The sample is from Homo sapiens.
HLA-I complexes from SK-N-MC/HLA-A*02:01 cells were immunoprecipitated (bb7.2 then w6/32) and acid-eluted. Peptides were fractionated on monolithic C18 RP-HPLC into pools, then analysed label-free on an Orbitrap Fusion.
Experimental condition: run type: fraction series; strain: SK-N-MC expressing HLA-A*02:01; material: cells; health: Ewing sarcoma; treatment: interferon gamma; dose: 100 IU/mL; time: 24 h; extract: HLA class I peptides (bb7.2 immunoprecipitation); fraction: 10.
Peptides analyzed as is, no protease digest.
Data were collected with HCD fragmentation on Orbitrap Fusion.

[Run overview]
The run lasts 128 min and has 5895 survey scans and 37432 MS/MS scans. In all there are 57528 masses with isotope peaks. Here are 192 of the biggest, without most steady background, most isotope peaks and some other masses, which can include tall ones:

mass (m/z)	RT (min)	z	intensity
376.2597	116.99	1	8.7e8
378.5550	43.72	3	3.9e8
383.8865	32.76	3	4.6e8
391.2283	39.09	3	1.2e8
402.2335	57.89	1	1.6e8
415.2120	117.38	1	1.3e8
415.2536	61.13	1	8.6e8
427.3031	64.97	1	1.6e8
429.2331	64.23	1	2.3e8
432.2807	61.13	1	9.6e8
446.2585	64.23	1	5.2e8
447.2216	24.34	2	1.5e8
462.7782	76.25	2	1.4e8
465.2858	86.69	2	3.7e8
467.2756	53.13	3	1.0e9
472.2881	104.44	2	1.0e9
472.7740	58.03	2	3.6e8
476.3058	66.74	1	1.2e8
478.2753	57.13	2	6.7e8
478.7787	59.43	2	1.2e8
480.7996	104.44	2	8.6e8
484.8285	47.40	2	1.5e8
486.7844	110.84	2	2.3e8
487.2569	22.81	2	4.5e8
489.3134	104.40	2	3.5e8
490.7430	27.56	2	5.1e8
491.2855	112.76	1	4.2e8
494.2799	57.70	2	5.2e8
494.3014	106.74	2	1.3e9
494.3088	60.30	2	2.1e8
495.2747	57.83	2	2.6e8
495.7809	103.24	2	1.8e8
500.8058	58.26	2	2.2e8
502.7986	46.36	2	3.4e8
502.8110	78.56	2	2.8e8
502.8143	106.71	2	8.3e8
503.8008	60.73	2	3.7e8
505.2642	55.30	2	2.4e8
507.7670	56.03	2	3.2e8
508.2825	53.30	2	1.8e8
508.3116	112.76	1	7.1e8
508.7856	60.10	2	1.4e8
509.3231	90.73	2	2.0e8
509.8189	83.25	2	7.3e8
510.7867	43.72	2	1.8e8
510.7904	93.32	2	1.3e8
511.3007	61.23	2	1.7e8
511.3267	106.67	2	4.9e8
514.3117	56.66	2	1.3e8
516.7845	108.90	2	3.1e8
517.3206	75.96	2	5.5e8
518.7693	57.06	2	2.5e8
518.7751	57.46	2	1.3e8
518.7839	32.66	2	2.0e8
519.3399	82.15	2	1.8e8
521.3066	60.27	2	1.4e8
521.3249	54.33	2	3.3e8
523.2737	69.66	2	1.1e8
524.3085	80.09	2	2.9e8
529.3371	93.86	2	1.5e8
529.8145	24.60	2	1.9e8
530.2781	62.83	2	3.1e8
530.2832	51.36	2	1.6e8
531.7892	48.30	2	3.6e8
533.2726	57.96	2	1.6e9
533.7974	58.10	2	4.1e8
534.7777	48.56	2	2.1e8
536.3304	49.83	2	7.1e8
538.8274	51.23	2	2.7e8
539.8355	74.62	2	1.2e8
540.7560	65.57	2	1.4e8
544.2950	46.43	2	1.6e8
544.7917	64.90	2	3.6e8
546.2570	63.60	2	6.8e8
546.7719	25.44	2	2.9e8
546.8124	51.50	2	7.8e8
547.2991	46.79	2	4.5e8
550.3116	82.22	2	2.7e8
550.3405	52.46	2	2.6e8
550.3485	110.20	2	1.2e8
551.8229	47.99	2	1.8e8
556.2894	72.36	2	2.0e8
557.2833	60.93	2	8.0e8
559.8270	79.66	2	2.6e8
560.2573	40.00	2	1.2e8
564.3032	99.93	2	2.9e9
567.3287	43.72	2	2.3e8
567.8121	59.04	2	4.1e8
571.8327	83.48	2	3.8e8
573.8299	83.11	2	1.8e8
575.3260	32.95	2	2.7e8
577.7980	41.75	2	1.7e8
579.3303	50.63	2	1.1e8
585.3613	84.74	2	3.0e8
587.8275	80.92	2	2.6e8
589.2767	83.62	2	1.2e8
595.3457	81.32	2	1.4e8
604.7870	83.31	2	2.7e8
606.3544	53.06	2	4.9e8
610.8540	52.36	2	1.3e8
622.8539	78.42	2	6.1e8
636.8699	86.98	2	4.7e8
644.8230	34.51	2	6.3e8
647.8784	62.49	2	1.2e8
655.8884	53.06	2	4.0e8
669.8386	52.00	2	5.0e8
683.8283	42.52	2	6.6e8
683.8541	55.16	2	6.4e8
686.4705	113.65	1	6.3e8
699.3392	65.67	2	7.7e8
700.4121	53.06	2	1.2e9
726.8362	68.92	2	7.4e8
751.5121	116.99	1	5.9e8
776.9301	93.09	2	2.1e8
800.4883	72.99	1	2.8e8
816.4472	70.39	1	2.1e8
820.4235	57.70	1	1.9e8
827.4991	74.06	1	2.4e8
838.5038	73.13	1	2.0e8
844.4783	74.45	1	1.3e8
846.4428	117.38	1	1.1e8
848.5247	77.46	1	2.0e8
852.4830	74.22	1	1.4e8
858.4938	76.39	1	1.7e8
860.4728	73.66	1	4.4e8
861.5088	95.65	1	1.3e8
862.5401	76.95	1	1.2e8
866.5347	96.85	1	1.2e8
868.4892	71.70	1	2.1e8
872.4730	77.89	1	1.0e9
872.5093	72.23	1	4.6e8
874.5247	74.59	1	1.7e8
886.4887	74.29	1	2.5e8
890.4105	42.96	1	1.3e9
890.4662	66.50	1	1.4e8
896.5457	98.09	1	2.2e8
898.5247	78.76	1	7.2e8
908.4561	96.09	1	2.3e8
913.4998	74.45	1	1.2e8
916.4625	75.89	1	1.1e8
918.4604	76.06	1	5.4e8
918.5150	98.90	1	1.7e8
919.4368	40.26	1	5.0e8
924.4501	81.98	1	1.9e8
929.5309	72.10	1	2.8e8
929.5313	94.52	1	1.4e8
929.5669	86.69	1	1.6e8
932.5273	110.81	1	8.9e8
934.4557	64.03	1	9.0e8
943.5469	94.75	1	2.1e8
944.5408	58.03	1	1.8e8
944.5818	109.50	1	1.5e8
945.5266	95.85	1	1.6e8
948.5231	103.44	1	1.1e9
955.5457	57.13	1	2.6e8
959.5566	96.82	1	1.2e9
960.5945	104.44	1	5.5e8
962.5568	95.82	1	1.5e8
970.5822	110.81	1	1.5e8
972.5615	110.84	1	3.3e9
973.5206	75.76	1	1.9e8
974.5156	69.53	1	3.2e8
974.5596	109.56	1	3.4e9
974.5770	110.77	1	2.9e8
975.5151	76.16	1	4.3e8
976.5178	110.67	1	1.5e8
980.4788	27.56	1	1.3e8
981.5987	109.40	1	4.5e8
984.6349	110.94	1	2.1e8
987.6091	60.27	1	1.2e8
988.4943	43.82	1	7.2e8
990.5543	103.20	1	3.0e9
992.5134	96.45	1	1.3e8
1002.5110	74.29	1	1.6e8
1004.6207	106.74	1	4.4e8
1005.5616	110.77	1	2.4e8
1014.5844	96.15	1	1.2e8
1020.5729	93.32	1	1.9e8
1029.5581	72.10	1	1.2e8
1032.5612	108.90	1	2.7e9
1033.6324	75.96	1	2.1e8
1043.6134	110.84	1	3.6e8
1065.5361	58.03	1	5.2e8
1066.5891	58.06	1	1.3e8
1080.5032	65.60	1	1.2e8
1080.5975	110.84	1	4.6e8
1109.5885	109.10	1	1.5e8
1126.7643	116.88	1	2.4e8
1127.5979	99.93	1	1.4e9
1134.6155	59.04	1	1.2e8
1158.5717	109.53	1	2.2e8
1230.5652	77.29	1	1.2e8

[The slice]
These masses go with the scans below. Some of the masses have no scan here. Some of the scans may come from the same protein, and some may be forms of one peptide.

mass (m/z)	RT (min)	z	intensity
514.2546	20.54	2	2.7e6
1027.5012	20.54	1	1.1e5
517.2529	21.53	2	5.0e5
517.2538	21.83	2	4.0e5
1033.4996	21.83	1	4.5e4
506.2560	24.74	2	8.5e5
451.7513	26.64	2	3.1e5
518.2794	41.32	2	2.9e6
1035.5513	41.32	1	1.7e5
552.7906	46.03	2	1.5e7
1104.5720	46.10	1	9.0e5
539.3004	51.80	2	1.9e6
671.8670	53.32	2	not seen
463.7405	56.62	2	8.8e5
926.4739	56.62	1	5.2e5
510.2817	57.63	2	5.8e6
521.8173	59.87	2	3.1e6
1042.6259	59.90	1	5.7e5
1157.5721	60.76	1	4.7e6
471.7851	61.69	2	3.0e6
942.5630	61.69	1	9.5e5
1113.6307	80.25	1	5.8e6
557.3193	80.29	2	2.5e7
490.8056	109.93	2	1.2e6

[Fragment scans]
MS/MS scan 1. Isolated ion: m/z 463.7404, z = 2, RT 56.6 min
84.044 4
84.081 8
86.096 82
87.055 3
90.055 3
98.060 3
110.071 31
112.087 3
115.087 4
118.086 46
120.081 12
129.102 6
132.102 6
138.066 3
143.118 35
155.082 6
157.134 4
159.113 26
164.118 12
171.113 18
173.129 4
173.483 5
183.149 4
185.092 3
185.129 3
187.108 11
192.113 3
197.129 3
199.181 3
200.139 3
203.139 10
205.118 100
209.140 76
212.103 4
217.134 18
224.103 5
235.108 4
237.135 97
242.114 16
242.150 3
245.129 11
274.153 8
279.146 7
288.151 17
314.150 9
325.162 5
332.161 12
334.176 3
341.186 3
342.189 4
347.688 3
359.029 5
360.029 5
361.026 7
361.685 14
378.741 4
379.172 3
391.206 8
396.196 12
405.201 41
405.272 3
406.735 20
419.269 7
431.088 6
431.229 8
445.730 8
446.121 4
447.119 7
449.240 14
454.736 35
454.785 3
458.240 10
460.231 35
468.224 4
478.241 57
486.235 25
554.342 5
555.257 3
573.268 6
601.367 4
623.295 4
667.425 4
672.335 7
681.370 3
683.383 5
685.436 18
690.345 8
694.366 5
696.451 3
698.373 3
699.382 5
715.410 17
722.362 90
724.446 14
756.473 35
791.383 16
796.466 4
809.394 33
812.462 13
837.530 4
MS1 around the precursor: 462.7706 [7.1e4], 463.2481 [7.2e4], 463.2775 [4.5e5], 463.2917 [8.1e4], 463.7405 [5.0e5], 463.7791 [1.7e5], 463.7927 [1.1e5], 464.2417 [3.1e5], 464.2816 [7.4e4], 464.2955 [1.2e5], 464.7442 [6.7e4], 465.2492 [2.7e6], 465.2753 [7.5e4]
Candidates:
1) HVPGSPFSV (99%)
Protein: Filamin-A (FLNA, P21333)
Ion assignments:
110.071,Imm-H
118.086,y1
120.081,Imm-F
155.082,internal PG
185.092,internal SP
187.108,y2-H2O
197.129,internal VP
205.118,y2
209.140,a2
217.134,internal PF-CO
224.103,internal PGS-H2O
235.108,internal FS
237.135,b2
242.114,internal PGS
245.129,internal PF
279.146,b6-H2O 2+
288.151,b6 2+
314.150,internal SPF-H2O
332.161,internal SPF
334.176,y3-H2O
361.685,b7 2+
391.206,b4
396.196,b8-H2O 2+
405.201,b8 2+
431.229,y4-H2O
449.240,y4
454.736,prec-H2O 2+
460.231,b5-H2O
478.241,b5
486.235,internal PGSPF
573.268,internal PGSPFS
672.335,y7-H2O
690.345,y7
694.366,a7
722.362,b7
791.383,b8-H2O
809.394,b8

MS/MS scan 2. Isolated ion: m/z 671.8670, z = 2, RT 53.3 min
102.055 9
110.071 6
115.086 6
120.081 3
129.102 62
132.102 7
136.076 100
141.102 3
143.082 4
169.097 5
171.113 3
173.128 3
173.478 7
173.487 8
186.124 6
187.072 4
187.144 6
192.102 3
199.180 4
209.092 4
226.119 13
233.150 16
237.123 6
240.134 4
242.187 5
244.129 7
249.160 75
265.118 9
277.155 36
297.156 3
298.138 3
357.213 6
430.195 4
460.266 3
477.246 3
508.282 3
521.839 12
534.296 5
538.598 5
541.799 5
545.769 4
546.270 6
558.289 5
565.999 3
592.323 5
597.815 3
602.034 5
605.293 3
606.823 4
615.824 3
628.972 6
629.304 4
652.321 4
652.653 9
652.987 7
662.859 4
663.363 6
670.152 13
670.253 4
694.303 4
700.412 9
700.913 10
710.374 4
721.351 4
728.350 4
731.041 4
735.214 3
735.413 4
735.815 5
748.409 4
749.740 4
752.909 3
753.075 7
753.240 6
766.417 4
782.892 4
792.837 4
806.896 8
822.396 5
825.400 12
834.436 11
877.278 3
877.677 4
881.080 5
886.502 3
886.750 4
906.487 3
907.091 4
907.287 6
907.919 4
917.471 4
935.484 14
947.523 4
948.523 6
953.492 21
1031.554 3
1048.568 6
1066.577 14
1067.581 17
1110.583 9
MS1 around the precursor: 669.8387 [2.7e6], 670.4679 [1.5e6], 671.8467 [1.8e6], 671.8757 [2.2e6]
Candidates:
1) YLLKDKGEYTL (98%)
Protein: Filamin-A (FLNA, P21333)
Ion assignments:
102.055,Imm-E
132.102,y1
136.076,Imm-Y
186.124,internal KG
187.072,internal GE
233.150,y2
237.123,internal YT-CO
242.187,internal LK
244.129,internal KD
249.160,a2
265.118,internal YT
277.155,b2
357.213,internal LKD
430.195,internal DKGE
477.246,y8 2+
662.859,prec-H2O 2+
663.363,prec-H2O 2+ iso1
710.374,y6
825.400,y7
935.484,y8-H2O
947.523,b8
953.492,y8
1048.568,y9-H2O
1066.577,y9
1067.581,y9 iso1
1110.583,b9

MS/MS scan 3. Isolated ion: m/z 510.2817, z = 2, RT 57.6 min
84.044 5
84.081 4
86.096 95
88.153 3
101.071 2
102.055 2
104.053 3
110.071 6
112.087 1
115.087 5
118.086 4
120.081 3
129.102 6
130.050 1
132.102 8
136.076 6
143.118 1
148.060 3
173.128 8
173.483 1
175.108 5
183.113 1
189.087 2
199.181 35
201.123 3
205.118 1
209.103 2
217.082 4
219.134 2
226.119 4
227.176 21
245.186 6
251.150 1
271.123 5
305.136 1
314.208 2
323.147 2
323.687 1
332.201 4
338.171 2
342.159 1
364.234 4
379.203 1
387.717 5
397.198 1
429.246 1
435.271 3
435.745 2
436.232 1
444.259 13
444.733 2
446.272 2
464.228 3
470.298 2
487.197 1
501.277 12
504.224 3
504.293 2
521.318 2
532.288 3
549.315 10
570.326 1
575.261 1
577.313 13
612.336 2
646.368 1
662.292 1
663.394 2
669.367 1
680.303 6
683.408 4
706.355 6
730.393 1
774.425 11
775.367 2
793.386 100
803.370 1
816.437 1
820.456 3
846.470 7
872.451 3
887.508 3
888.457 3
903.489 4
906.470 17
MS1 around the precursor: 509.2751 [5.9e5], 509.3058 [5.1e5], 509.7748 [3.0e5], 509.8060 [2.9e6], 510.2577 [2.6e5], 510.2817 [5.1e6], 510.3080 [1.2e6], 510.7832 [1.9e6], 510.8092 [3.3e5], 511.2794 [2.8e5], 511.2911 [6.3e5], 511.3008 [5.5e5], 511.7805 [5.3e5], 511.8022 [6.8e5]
Candidates:
1) ILSEMRASL (99%)
Protein: 2'-5'-oligoadenylate synthase 3 (OAS3, Q9Y6K5)
Ion assignments:
84.044,Imm-E-H2O
86.096,Imm-L/I
102.055,Imm-E
104.053,Imm-M
112.087,Imm-R-NH3
132.102,y1
189.087,internal SE-CO
199.181,a2
201.123,y2-H2O
217.082,internal SE
219.134,y2
227.176,b2
314.208,b3
397.198,y7 2+
429.246,y4-NH3
444.733,b8 2+
446.272,y4
501.277,prec-H2O 2+
504.224,internal SEMR
577.313,y5
706.355,y6
730.393,b6
793.386,y7
888.457,b8
906.470,y8

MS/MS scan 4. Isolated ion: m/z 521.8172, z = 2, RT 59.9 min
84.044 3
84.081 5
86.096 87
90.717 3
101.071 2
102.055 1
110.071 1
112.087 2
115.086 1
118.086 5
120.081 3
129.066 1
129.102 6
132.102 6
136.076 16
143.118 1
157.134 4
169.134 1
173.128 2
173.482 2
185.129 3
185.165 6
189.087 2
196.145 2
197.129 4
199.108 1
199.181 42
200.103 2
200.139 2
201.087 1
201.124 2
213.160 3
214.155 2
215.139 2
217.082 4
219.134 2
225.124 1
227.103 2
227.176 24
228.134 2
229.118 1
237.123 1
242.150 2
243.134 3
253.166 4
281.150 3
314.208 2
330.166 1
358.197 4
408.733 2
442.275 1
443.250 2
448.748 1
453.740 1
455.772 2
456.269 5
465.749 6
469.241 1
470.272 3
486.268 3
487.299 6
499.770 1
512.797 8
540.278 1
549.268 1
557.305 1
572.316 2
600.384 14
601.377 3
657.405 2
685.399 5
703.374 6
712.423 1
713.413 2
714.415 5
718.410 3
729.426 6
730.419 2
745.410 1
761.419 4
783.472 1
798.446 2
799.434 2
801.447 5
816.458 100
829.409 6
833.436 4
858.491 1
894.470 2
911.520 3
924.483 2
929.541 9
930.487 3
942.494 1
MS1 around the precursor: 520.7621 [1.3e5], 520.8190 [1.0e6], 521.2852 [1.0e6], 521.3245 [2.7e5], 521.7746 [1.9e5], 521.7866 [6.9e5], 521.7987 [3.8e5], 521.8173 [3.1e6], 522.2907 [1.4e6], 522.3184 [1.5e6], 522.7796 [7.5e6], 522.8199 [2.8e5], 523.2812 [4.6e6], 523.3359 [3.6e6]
Candidates:
1) IISEIRAQL (99%)
Protein: 2'-5'-oligoadenylate synthase 3 (OAS3, Q9Y6K5)
Ion assignments:
84.044,Imm-E-H2O
86.096,Imm-L/I
101.071,Imm-Q
102.055,Imm-E
112.087,Imm-R-NH3
132.102,y1
173.128,internal IS-CO
189.087,internal SE-CO
199.181,a2
200.103,internal AQ
201.124,internal IS
217.082,internal SE
227.176,b2
242.150,y2-H2O
243.134,y2-NH3
314.208,b3
330.166,internal ISE
408.733,y7 2+
443.250,b4
456.269,b8 2+
470.272,y4-NH3
486.268,internal SEIR
487.299,y4
600.384,y5
729.426,y6
783.472,b7
798.446,y7-H2O
799.434,y7-NH3
816.458,y7
929.541,y8
Further peaks fit a co-eluting peptide: VLKDGFTYV (2+), giving y1 118.086, b2 213.160, y2 281.150, b7 761.419, y7 829.409, b8 924.483, y8 942.494

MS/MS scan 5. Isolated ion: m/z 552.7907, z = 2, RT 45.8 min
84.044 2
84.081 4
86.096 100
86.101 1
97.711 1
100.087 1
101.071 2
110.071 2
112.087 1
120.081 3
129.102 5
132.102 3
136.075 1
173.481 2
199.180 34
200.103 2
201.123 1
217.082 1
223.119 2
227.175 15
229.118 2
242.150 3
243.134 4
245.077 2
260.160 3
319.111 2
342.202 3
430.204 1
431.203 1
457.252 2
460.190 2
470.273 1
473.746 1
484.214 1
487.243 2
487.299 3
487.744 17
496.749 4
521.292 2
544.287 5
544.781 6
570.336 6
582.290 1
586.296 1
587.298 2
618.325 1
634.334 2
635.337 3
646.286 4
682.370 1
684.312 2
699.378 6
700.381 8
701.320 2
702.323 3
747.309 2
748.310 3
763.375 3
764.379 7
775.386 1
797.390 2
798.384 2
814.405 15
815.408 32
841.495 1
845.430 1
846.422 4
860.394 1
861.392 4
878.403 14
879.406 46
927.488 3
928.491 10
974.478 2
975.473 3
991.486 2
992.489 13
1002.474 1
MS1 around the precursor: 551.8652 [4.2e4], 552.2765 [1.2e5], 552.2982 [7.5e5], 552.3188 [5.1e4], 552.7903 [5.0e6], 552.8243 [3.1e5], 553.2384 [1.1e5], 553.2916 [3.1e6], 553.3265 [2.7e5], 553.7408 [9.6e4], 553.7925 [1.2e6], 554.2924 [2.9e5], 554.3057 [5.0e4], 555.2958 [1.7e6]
Candidates:
1) ILDEM(ox)RAQL (99%)
Protein: 2'-5'-oligoadenylate synthase 3 (OAS3, Q9Y6K5)
Ion assignments:
84.044,Imm-E-H2O
86.096,Imm-L/I
101.071,Imm-Q
112.087,Imm-R-NH3
132.102,y1
199.180,a2
200.103,internal AQ
201.123,internal LD-CO
217.082,internal DE-CO
227.175,b2
229.118,internal LD
242.150,y2-H2O
243.134,y2-NH3
245.077,internal DE
260.160,y2
342.202,b3
470.273,y4-NH3
487.243,b8 2+
487.299,y4
570.336,y5-CH4SO
634.334,y5
699.378,y6-CH4SO
763.375,y6
814.405,y7-CH4SO
860.394,y7-H2O
878.403,y7
927.488,y8-CH4SO
991.486,y8

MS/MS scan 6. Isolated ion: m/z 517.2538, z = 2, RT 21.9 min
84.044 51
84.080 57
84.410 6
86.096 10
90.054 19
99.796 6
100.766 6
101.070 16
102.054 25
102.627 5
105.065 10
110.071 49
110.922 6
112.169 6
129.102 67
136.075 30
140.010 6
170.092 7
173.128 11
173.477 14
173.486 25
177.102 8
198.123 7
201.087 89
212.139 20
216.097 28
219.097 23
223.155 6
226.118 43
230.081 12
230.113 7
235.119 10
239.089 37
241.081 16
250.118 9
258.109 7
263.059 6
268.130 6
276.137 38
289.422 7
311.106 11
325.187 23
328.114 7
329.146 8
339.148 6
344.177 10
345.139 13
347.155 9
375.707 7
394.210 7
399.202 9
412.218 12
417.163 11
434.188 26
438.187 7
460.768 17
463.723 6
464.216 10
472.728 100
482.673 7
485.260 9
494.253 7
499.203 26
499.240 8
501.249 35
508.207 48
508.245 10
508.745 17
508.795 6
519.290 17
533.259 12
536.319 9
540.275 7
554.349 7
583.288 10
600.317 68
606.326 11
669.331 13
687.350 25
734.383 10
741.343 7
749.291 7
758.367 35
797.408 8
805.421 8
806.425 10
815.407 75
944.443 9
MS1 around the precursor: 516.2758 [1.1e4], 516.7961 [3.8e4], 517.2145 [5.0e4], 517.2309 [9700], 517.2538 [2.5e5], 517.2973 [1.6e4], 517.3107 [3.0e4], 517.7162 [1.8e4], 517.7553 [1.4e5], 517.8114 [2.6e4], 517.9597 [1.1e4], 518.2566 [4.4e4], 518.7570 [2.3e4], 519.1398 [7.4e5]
Candidates:
1) KM(ox)PQVSQEA (99%)
Protein: Msx2-interacting protein (SPEN, Q96T58)
Ion assignments:
84.044,Imm-E-H2O
84.080,Imm-K-NH3
90.054,y1
101.070,Imm-Q
102.054,Imm-E
198.123,internal PQ-CO
201.087,y2-H2O
212.139,b2-CH4SO
216.097,internal SQ
219.097,y2
226.118,internal PQ
230.113,internal QE-CO
258.109,internal QE
276.137,b2
325.187,internal PQV
329.146,y3-H2O
344.177,b6 2+
345.139,internal SQE
347.155,y3
399.202,b7-H2O 2+
412.218,internal PQVS
417.163,y4-NH3
434.188,y4
463.723,b8-H2O 2+
464.216,b8-NH3 2+
472.728,b8 2+
501.249,b4
508.245,prec-H2O 2+
508.745,prec-NH3 2+
533.259,y5
536.319,b5-CH4SO
540.275,internal PQVSQ
583.288,b5-NH3
600.317,b5
669.331,b6-H2O
687.350,b6
741.343,y7-NH3
758.367,y7
815.407,b7
944.443,b8

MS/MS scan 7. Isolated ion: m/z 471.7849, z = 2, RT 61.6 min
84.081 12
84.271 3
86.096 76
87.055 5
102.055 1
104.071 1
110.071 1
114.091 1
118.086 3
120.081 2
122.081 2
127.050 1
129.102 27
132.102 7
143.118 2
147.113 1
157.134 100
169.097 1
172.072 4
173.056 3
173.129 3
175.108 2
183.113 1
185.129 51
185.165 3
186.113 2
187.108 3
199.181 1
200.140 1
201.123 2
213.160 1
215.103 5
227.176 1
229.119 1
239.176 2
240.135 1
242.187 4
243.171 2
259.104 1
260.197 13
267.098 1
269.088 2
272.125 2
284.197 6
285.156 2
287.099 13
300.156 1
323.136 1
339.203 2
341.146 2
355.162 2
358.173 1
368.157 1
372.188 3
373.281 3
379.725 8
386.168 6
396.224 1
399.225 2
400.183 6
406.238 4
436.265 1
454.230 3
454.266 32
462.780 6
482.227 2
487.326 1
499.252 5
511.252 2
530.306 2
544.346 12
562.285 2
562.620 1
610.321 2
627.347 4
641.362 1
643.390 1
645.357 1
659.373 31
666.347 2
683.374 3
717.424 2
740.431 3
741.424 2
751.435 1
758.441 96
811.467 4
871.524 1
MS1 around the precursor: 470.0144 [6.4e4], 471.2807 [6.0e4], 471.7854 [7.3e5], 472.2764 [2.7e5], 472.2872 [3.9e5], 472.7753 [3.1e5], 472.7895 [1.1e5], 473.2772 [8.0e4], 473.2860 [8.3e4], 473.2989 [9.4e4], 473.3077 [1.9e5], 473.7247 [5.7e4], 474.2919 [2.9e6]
Candidates:
1) AIVDGNLKL (99%)
Protein: Filamin-A (FLNA, P21333) (or a close relative)
Ion assignments:
84.081,Imm-K-NH3
86.096,Imm-L/I
87.055,Imm-N
114.091,y1-H2O
132.102,y1
157.134,a2
172.072,internal GN
173.056,internal DG
185.129,b2
185.165,internal IV-CO
187.108,internal VD-CO
213.160,internal IV
215.103,internal VD
242.187,y2-H2O
243.171,y2-NH3
260.197,y2
272.125,internal VDG
284.197,b3
285.156,internal GNL
287.099,internal DGN
373.281,y3
379.725,y7 2+
386.168,internal VDGN
399.225,b4
400.183,internal DGNL
406.238,b8 2+
436.265,y8 2+
462.780,prec-H2O 2+
487.326,y4
544.346,y5
641.362,y6-H2O
659.373,y6
666.347,b7-NH3
683.374,b7
740.431,y7-H2O
758.441,y7
811.467,b8
871.524,y8

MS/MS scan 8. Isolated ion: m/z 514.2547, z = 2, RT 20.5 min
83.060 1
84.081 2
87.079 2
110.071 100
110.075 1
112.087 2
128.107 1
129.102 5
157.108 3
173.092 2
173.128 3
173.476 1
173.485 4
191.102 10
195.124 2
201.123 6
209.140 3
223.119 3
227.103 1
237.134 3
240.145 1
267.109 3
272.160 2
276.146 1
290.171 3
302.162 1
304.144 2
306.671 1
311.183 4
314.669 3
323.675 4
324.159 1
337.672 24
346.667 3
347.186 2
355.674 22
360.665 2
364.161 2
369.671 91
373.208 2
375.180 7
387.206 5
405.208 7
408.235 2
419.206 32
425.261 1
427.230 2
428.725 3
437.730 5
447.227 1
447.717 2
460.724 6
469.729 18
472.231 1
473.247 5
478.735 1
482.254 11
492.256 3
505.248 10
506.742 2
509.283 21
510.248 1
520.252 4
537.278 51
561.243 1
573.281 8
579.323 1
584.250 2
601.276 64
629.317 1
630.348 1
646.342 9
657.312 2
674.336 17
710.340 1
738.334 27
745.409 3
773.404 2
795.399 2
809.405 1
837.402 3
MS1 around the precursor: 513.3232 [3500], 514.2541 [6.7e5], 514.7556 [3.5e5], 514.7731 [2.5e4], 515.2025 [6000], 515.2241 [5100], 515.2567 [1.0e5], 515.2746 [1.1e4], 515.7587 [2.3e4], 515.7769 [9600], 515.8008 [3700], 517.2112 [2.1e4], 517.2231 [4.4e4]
Candidates:
1) RM(ox)APEHVTA (99%)
Protein: Tubulin monoglutamylase TTLL4 (TTLL4, Q14679)
Ion assignments:
110.071,Imm-H
112.087,Imm-R-NH3
173.092,y2-H2O
173.128,internal VT-CO
191.102,y2
201.123,internal VT
209.140,internal HV-CO
227.103,internal PE
237.134,internal HV
240.145,b2-CH4SO
267.109,internal EH
272.160,y3-H2O
276.146,a2
290.171,y3
304.144,b2
311.183,b3-CH4SO
347.186,a3
360.665,b6-H2O 2+
364.161,internal PEH
369.671,b6 2+
375.180,b3
408.235,b4-CH4SO
419.206,b7 2+
427.230,y4
460.724,b8-H2O 2+
469.729,b8 2+
472.231,b4
482.254,prec-CH4SO 2+
505.248,prec-H2O 2+
537.278,b5-CH4SO
573.281,a5
584.250,b5-NH3
601.276,b5
674.336,b6-CH4SO
710.340,a6
738.334,b6
773.404,b7-CH4SO
809.405,a7
837.402,b7

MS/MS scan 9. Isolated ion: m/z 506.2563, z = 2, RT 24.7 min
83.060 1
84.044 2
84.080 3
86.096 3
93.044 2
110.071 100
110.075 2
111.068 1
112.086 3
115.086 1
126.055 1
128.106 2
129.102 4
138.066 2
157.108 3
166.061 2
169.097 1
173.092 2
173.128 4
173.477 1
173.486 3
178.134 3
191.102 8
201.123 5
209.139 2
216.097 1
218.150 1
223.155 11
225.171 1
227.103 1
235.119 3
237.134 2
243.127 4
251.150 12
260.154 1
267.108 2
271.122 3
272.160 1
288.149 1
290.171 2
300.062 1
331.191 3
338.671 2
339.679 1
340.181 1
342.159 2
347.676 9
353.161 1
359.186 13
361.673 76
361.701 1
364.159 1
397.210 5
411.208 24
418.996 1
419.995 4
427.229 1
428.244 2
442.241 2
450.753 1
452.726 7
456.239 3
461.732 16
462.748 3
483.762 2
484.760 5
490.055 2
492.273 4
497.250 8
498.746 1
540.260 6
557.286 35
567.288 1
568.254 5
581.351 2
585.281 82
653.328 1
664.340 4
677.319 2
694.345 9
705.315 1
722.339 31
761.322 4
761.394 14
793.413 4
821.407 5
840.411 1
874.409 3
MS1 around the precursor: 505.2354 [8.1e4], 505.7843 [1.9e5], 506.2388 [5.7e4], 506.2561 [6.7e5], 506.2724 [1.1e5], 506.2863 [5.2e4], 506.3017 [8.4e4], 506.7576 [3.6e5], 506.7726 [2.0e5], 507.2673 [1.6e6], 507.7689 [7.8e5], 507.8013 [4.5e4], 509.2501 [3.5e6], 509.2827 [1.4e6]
Relative to scan 8, this peptide measures about 16.00 Da lighter. Recurring here: that scan's y2, y3 and y4. Shifted by that mass: scan 8's b2 to 288.149, b3 to 359.186, b4 to 456.239, b5 to 585.281, b6 to 722.339.
Candidates:
1) RMAPEHVTA (99%)
Protein: Tubulin monoglutamylase TTLL4 (TTLL4, Q14679)
Ion assignments:
84.044,Imm-E-H2O
110.071,Imm-H
112.086,Imm-R-NH3
169.097,internal AP
173.092,y2-H2O
173.128,internal VT-CO
191.102,y2
201.123,internal VT
209.139,internal HV-CO
227.103,internal PE
237.134,internal HV
260.154,a2
267.108,internal EH
271.122,b2-NH3
272.160,y3-H2O
288.149,b2
290.171,y3
331.191,a3
342.159,b3-NH3
353.161,b6-NH3 2+
359.186,b3
361.673,b6 2+
364.159,internal PEH
411.208,b7 2+
427.229,y4
428.244,a4
452.726,b8-H2O 2+
456.239,b4
461.732,b8 2+
497.250,prec-H2O 2+
557.286,a5
568.254,b5-NH3
585.281,b5
653.328,y6
694.345,a6
705.315,b6-NH3
722.339,b6
793.413,a7
821.407,b7

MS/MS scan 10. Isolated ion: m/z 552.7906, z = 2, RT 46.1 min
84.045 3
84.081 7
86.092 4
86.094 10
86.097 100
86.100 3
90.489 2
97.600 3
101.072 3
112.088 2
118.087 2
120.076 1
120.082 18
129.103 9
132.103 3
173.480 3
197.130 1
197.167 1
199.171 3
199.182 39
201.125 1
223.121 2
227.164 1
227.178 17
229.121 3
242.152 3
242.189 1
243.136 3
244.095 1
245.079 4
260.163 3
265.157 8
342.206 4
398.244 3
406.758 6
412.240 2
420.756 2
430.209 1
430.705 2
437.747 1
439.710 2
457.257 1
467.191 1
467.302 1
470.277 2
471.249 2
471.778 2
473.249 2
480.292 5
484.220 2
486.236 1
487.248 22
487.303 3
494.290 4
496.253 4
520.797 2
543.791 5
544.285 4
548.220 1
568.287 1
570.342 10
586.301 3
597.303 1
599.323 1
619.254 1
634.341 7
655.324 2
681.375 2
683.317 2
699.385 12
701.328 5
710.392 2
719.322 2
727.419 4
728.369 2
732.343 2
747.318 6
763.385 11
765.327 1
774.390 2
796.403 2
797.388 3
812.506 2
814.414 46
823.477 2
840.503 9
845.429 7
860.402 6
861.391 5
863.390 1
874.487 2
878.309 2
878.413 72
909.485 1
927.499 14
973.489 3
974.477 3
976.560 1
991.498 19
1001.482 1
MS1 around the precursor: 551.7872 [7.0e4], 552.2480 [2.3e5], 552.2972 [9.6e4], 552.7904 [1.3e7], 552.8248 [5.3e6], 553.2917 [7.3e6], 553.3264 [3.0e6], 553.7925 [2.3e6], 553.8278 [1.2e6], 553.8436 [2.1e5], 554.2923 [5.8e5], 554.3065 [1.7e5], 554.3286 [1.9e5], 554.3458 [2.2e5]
The same precursor as scan 5 and at about the same time. The peaks in common include scan 5's b8 2+, y1, y2, y4, y5, y6, y7 and y8.
Candidates:
1) ILDEM(ox)RAQL (99%)
Protein: 2'-5'-oligoadenylate synthase 3 (OAS3, Q9Y6K5)
Ion assignments:
84.045,Imm-E-H2O
86.097,Imm-L/I
101.072,Imm-Q
112.088,Imm-R-NH3
132.103,y1
199.182,a2
201.125,internal LD-CO
227.178,b2
229.121,internal LD
242.152,y2-H2O
243.136,y2-NH3
245.079,internal DE
260.163,y2
342.206,b3
430.705,y7-H2O 2+
439.710,y7 2+
470.277,y4-NH3
471.249,b4
487.248,b8 2+
487.303,y4
496.253,y8 2+
520.797,prec-CH4SO 2+
543.791,prec-H2O 2+
544.285,prec-NH3 2+
548.220,internal DEM(ox)R
570.342,y5-CH4SO
634.341,y5
699.385,y6-CH4SO
710.392,b6-CH4SO
763.385,y6
774.390,b6
814.414,y7-CH4SO
845.429,b7
860.402,y7-H2O
861.391,y7-NH3
878.413,y7
909.485,b8-CH4SO
927.499,y8-CH4SO
973.489,b8
974.477,y8-NH3
991.498,y8

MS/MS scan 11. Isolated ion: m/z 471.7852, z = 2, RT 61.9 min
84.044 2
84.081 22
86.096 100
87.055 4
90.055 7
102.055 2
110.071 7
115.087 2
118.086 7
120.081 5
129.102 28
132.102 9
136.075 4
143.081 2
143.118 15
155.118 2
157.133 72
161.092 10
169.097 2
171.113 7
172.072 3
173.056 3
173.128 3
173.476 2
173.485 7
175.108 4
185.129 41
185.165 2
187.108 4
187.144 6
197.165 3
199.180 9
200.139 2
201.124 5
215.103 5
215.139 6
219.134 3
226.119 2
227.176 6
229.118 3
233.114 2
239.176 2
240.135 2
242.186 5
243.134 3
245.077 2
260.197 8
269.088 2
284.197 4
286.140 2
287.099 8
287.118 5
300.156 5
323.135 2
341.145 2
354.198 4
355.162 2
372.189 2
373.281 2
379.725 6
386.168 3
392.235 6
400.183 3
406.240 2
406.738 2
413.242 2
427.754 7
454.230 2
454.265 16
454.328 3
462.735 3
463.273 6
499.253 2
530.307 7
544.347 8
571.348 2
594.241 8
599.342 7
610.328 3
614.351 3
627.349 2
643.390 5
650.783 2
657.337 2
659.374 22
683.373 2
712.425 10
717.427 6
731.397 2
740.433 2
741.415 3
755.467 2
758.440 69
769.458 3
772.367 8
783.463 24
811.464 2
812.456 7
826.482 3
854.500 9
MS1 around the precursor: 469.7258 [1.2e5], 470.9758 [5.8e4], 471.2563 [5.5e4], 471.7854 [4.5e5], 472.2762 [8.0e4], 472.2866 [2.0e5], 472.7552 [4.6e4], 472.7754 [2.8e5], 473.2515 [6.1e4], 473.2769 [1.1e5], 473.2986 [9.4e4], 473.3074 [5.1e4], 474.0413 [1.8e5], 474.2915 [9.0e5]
Same precursor as scan 7 and at about the same time. Recurring here: scan 7's b8 2+, y1, y2, y3, y5, y6, y7 and y7 2+.
Candidates:
1) AIVDGNLKL (98%)
Protein: Filamin-A (FLNA, P21333) (or a close relative)
Ion assignments:
84.081,Imm-K-NH3
86.096,Imm-L/I
87.055,Imm-N
132.102,y1
157.133,a2
172.072,internal GN
173.056,internal DG
185.129,b2
187.108,internal VD-CO
215.103,internal VD
242.186,y2-H2O
260.197,y2
284.197,b3
287.099,internal DGN
373.281,y3
379.725,y7 2+
386.168,internal VDGN
400.183,internal DGNL
406.240,b8 2+
406.738,b8 2+ iso1
427.754,y8-NH3 2+
463.273,prec-NH3 2+
544.347,y5
659.374,y6
683.373,b7
740.433,y7-H2O
741.415,y7-NH3
758.440,y7
811.464,b8
854.500,y8-NH3

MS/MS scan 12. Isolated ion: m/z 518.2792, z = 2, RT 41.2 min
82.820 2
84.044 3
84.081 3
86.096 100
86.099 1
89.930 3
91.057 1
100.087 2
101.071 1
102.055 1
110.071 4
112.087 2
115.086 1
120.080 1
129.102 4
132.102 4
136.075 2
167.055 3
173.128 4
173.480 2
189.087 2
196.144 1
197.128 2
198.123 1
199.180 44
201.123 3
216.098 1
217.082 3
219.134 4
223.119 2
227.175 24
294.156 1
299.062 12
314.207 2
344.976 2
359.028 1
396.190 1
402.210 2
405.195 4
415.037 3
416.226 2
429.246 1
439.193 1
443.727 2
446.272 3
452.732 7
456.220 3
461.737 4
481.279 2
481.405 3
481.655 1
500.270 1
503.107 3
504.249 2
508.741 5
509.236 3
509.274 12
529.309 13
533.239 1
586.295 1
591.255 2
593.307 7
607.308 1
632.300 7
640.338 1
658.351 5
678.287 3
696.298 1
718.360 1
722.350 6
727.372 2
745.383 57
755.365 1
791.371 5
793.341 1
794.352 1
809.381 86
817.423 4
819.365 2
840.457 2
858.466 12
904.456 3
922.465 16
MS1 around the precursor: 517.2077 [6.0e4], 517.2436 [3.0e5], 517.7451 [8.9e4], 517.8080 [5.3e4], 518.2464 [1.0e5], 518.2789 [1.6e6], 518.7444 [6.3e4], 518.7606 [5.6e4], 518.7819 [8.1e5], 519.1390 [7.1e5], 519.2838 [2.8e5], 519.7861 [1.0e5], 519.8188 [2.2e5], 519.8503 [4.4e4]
Against scan 3, this peptide measures about 15.99 Da heavier. The peaks in common include that scan's b2, b3, y1, y2 and y4. Moved by the same mass, divided by the ion's charge: scan 3's b8 to 904.456, b8 2+ to 452.732, y5 to 593.307, y6 to 722.350, y7 to 809.381.
Candidates:
1) ILSEM(ox)RASL (99%)
Protein: 2'-5'-oligoadenylate synthase 3 (OAS3, Q9Y6K5)
Ion assignments:
84.044,Imm-E-H2O
86.096,Imm-L/I
102.055,Imm-E
112.087,Imm-R-NH3
132.102,y1
189.087,internal SE-CO
199.180,a2
201.123,y2-H2O
217.082,internal SE
219.134,y2
227.175,b2
314.207,b3
396.190,y7-H2O 2+
405.195,y7 2+
429.246,y4-NH3
443.727,b8-H2O 2+
446.272,y4
452.732,b8 2+
461.737,y8 2+
509.274,prec-H2O 2+
529.309,y5-CH4SO
593.307,y5
658.351,y6-CH4SO
722.350,y6
745.383,y7-CH4SO
791.371,y7-H2O
809.381,y7
817.423,b7
840.457,b8-CH4SO
858.466,y8-CH4SO
904.456,b8
922.465,y8

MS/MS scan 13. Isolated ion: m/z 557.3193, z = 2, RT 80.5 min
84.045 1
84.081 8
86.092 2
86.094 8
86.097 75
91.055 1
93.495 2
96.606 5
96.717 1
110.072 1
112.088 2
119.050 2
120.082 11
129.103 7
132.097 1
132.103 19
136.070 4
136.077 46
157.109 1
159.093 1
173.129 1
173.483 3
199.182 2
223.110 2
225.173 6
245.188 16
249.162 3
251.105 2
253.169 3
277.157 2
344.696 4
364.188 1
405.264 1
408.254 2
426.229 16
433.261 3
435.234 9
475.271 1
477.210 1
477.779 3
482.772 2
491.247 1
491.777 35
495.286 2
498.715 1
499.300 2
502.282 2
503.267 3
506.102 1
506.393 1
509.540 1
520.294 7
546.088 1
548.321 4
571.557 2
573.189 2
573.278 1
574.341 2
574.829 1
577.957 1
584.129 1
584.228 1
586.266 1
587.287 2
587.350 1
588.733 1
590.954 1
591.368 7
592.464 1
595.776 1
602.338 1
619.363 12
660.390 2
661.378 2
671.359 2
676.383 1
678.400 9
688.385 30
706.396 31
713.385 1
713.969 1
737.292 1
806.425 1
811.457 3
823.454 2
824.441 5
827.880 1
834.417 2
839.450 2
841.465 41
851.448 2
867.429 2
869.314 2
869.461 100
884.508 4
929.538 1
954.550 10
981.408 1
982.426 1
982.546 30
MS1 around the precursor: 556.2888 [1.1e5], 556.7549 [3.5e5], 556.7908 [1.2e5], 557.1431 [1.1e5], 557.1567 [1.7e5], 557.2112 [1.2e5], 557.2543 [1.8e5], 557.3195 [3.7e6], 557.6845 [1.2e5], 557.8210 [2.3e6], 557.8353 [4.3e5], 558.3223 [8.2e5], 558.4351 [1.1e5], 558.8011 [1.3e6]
Candidates:
1) RLYSVSYLL (99%)
Protein: Filamin-A (FLNA, P21333)
Ion assignments:
86.097,Imm-L/I
112.088,Imm-R-NH3
132.103,y1
136.077,Imm-Y
223.110,internal YS-CO
245.188,y2
249.162,internal LY-CO
251.105,internal YS
253.169,b2-NH3
277.157,internal LY
344.696,b6-H2O 2+
364.188,internal LYS
405.264,a3
408.254,y3
426.229,b7-H2O 2+
433.261,b3
435.234,b7 2+
482.772,b8-H2O 2+
491.777,b8 2+
495.286,y4
502.282,b4-H2O
503.267,b4-NH3
520.294,b4
548.321,prec-H2O 2+
591.368,a5
602.338,b5-NH3
619.363,b5
678.400,a6
688.385,b6-H2O
706.396,b6
841.465,a7
851.448,b7-H2O
869.461,b7
954.550,a8
982.546,b8

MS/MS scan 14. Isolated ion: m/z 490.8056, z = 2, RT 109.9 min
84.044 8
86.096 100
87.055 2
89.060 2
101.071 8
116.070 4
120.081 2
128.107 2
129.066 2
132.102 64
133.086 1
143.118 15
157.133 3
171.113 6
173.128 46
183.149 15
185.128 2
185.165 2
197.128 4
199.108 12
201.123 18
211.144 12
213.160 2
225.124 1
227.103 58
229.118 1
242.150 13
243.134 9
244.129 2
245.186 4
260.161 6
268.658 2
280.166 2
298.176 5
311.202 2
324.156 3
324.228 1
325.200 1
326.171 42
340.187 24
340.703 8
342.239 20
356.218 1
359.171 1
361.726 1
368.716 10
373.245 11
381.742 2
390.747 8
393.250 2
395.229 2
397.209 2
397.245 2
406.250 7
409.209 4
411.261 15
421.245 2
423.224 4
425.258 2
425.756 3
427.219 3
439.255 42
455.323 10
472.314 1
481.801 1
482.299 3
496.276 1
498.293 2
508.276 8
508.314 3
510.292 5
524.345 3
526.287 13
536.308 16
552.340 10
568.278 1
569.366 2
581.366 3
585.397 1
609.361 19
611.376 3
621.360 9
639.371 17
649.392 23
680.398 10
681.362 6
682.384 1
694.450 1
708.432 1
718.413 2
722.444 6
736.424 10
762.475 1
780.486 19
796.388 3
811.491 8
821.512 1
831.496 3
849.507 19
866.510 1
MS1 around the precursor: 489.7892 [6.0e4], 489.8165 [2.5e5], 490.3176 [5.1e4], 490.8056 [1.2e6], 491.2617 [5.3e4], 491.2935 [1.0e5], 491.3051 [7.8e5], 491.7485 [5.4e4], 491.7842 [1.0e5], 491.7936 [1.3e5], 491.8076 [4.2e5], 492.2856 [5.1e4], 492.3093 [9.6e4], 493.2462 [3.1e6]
Candidates:
1) SLPEVLPIL (99%)
Protein: Integrin alpha-6 (ITGA6, P23229)
Ion assignments:
84.044,Imm-E-H2O
86.096,Imm-L/I
132.102,y1
173.128,a2
183.149,internal LP-CO
185.165,internal VL-CO
199.108,internal PE-CO
201.123,b2
211.144,internal LP
213.160,internal VL
227.103,internal PE
229.118,internal EV
245.186,y2
280.166,b3-H2O
298.176,b3
324.228,y3-H2O
326.171,internal PEV
340.187,internal LPE
342.239,y3
409.209,b4-H2O
427.219,b4
439.255,internal LPEV
455.323,y4
481.801,prec-H2O 2+
498.293,a5
508.276,b5-H2O
526.287,b5
536.308,internal PEVLP
611.376,a6
621.360,b6-H2O
639.371,b6
649.392,internal PEVLPI
708.432,a7
718.413,b7-H2O
736.424,b7
762.475,y7-H2O
780.486,y7
821.512,a8
831.496,b8-H2O
849.507,b8
Further peaks fit a co-eluting peptide: GLPELVIQL (2+), giving b2 171.113, y2 260.161, y3 373.245, b4 397.209, y4 472.314, b5 510.292, y5 585.397, b6 609.361, b7 722.444, y7 811.491

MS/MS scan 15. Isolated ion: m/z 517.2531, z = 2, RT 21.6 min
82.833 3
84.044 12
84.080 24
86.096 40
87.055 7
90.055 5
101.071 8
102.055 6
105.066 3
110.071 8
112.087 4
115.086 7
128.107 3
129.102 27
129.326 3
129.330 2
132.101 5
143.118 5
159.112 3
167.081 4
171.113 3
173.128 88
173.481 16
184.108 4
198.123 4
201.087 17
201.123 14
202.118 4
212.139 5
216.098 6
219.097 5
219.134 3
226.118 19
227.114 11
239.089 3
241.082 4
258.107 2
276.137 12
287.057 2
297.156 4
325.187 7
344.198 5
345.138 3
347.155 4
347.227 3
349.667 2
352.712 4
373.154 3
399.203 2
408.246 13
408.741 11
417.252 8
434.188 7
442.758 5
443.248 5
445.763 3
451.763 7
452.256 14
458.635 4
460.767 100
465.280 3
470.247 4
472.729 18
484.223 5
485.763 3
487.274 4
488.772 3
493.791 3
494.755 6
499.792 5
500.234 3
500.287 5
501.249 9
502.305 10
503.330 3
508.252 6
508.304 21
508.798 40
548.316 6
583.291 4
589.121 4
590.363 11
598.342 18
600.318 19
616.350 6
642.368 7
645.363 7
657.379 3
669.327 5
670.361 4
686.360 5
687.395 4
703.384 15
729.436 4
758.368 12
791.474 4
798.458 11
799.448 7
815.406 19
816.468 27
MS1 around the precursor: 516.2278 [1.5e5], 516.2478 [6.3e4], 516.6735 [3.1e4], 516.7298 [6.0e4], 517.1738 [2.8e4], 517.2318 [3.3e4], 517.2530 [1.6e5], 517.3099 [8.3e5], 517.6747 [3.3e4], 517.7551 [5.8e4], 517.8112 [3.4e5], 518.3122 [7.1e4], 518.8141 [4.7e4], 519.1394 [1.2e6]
The same precursor as scan 6 and at about the same time. Recurring here: scan 6's b5, b7, b8 2+, y1, y2, y3, y4 and y7.
Candidates:
1) KM(ox)PQVSQEA (99%)
Protein: Msx2-interacting protein (SPEN, Q96T58)
Ion assignments:
84.044,Imm-E-H2O
84.080,Imm-K-NH3
90.055,y1
101.071,Imm-Q
102.055,Imm-E
201.087,y2-H2O
212.139,b2-CH4SO
219.097,y2
276.137,b2
347.155,y3
399.203,b7-H2O 2+
434.188,y4
472.729,b8 2+
484.223,b4-NH3
501.249,b4
508.252,prec-H2O 2+
583.291,b5-NH3
600.318,b5
758.368,y7
815.406,b7

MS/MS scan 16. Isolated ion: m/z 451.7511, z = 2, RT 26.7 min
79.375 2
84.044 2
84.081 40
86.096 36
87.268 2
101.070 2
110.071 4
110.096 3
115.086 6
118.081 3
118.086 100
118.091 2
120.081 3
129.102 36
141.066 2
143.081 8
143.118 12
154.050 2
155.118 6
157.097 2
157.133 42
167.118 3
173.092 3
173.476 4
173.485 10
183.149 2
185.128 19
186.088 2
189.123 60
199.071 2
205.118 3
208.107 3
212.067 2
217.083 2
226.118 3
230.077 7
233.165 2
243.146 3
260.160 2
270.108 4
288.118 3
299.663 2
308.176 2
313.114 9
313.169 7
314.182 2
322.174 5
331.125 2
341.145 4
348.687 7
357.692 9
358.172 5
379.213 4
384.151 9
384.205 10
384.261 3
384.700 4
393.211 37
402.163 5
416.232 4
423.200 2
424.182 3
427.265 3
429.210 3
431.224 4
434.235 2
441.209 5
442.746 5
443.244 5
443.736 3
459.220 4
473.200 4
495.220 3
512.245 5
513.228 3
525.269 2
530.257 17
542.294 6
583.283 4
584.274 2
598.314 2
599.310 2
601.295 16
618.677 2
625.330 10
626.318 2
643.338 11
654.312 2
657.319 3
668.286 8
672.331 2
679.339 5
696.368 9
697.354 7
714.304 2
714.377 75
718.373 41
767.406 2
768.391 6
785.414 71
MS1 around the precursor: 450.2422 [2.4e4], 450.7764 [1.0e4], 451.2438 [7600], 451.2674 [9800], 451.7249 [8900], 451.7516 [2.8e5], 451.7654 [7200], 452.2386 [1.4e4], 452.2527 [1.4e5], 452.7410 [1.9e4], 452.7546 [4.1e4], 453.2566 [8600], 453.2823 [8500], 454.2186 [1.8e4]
Candidates:
1) ALKNDTAAV (99%)
Protein: Msx2-interacting protein (SPEN, Q96T58)
Ion assignments:
84.081,Imm-K-NH3
86.096,Imm-L/I
115.086,internal AA-CO
118.086,y1
143.081,internal AA
157.133,a2
167.118,b2-H2O
173.092,internal TA
185.128,b2
189.123,y2
199.071,internal DT-H2O
217.083,internal DT
230.077,internal ND
243.146,internal KN
260.160,y3
270.108,internal DTA-H2O
288.118,internal DTA
313.114,internal NDT-H2O
313.169,b6-H2O 2+
322.174,b6 2+
331.125,internal NDT
348.687,b7-H2O 2+
357.692,b7 2+
358.172,internal KND
384.205,b8-H2O 2+
384.700,b8-NH3 2+
393.211,b8 2+
402.163,internal NDTA
416.232,y8 2+
427.265,b4
442.746,prec-H2O 2+
443.244,prec-H2O 2+ iso1
459.220,internal KNDT
525.269,b5-NH3
542.294,b5
625.330,b6-H2O
626.318,b6-NH3
643.338,b6
696.368,b7-H2O
697.354,b7-NH3
714.377,b7
718.373,y7
767.406,b8-H2O
768.391,b8-NH3
785.414,b8

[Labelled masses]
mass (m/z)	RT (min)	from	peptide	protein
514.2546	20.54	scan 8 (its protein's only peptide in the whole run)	RM(ox)APEHVTA	TTLL4 (rests on one peptide)
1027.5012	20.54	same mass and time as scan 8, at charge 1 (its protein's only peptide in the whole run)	RM(ox)APEHVTA	TTLL4 (rests on one peptide)
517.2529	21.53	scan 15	KM(ox)PQVSQEA	SPEN
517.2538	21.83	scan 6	KM(ox)PQVSQEA	SPEN
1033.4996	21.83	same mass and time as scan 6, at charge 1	KM(ox)PQVSQEA	SPEN
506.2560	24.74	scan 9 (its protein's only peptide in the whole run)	RMAPEHVTA	TTLL4 (rests on one peptide)
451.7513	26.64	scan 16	ALKNDTAAV	SPEN
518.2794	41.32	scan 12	ILSEM(ox)RASL	OAS3
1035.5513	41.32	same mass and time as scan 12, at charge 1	ILSEM(ox)RASL	OAS3
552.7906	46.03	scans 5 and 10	ILDEM(ox)RAQL	OAS3
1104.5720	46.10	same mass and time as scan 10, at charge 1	ILDEM(ox)RAQL	OAS3
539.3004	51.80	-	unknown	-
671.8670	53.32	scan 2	YLLKDKGEYTL	FLNA
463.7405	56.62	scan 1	HVPGSPFSV	FLNA
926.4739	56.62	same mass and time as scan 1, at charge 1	HVPGSPFSV	FLNA
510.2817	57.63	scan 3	ILSEMRASL	OAS3
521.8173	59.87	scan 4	IISEIRAQL	OAS3
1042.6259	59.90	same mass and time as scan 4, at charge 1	IISEIRAQL	OAS3
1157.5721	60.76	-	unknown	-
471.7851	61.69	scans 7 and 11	AIVDGNLKL	FLNA (or a close relative)
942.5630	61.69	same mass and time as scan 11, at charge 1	AIVDGNLKL	FLNA (or a close relative)
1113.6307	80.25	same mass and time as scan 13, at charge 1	RLYSVSYLL	FLNA
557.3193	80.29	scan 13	RLYSVSYLL	FLNA
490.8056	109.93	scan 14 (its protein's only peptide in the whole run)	SLPEVLPIL	ITGA6 (rests on one peptide)

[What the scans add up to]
- Scans 1, 2, 7, 11 and 13: 4 peptides of Filamin-A (FLNA, P21333). These scans cover residues 128-136, 2124-2132 and 2612-2628 of its 2647 residues. 1 of the peptides could also come from a close relative.
- Scans 3, 4, 5, 10 and 12: 3 peptides of 2'-5'-oligoadenylate synthase 3 (OAS3, Q9Y6K5). These scans cover residues 97-105, 496-504 and 839-847 of its 1087 residues.
- Scans 6, 15 and 16: 2 peptides of Msx2-interacting protein (SPEN, Q96T58). These scans cover residues 3384-3392 and 3514-3522 of its 3664 residues.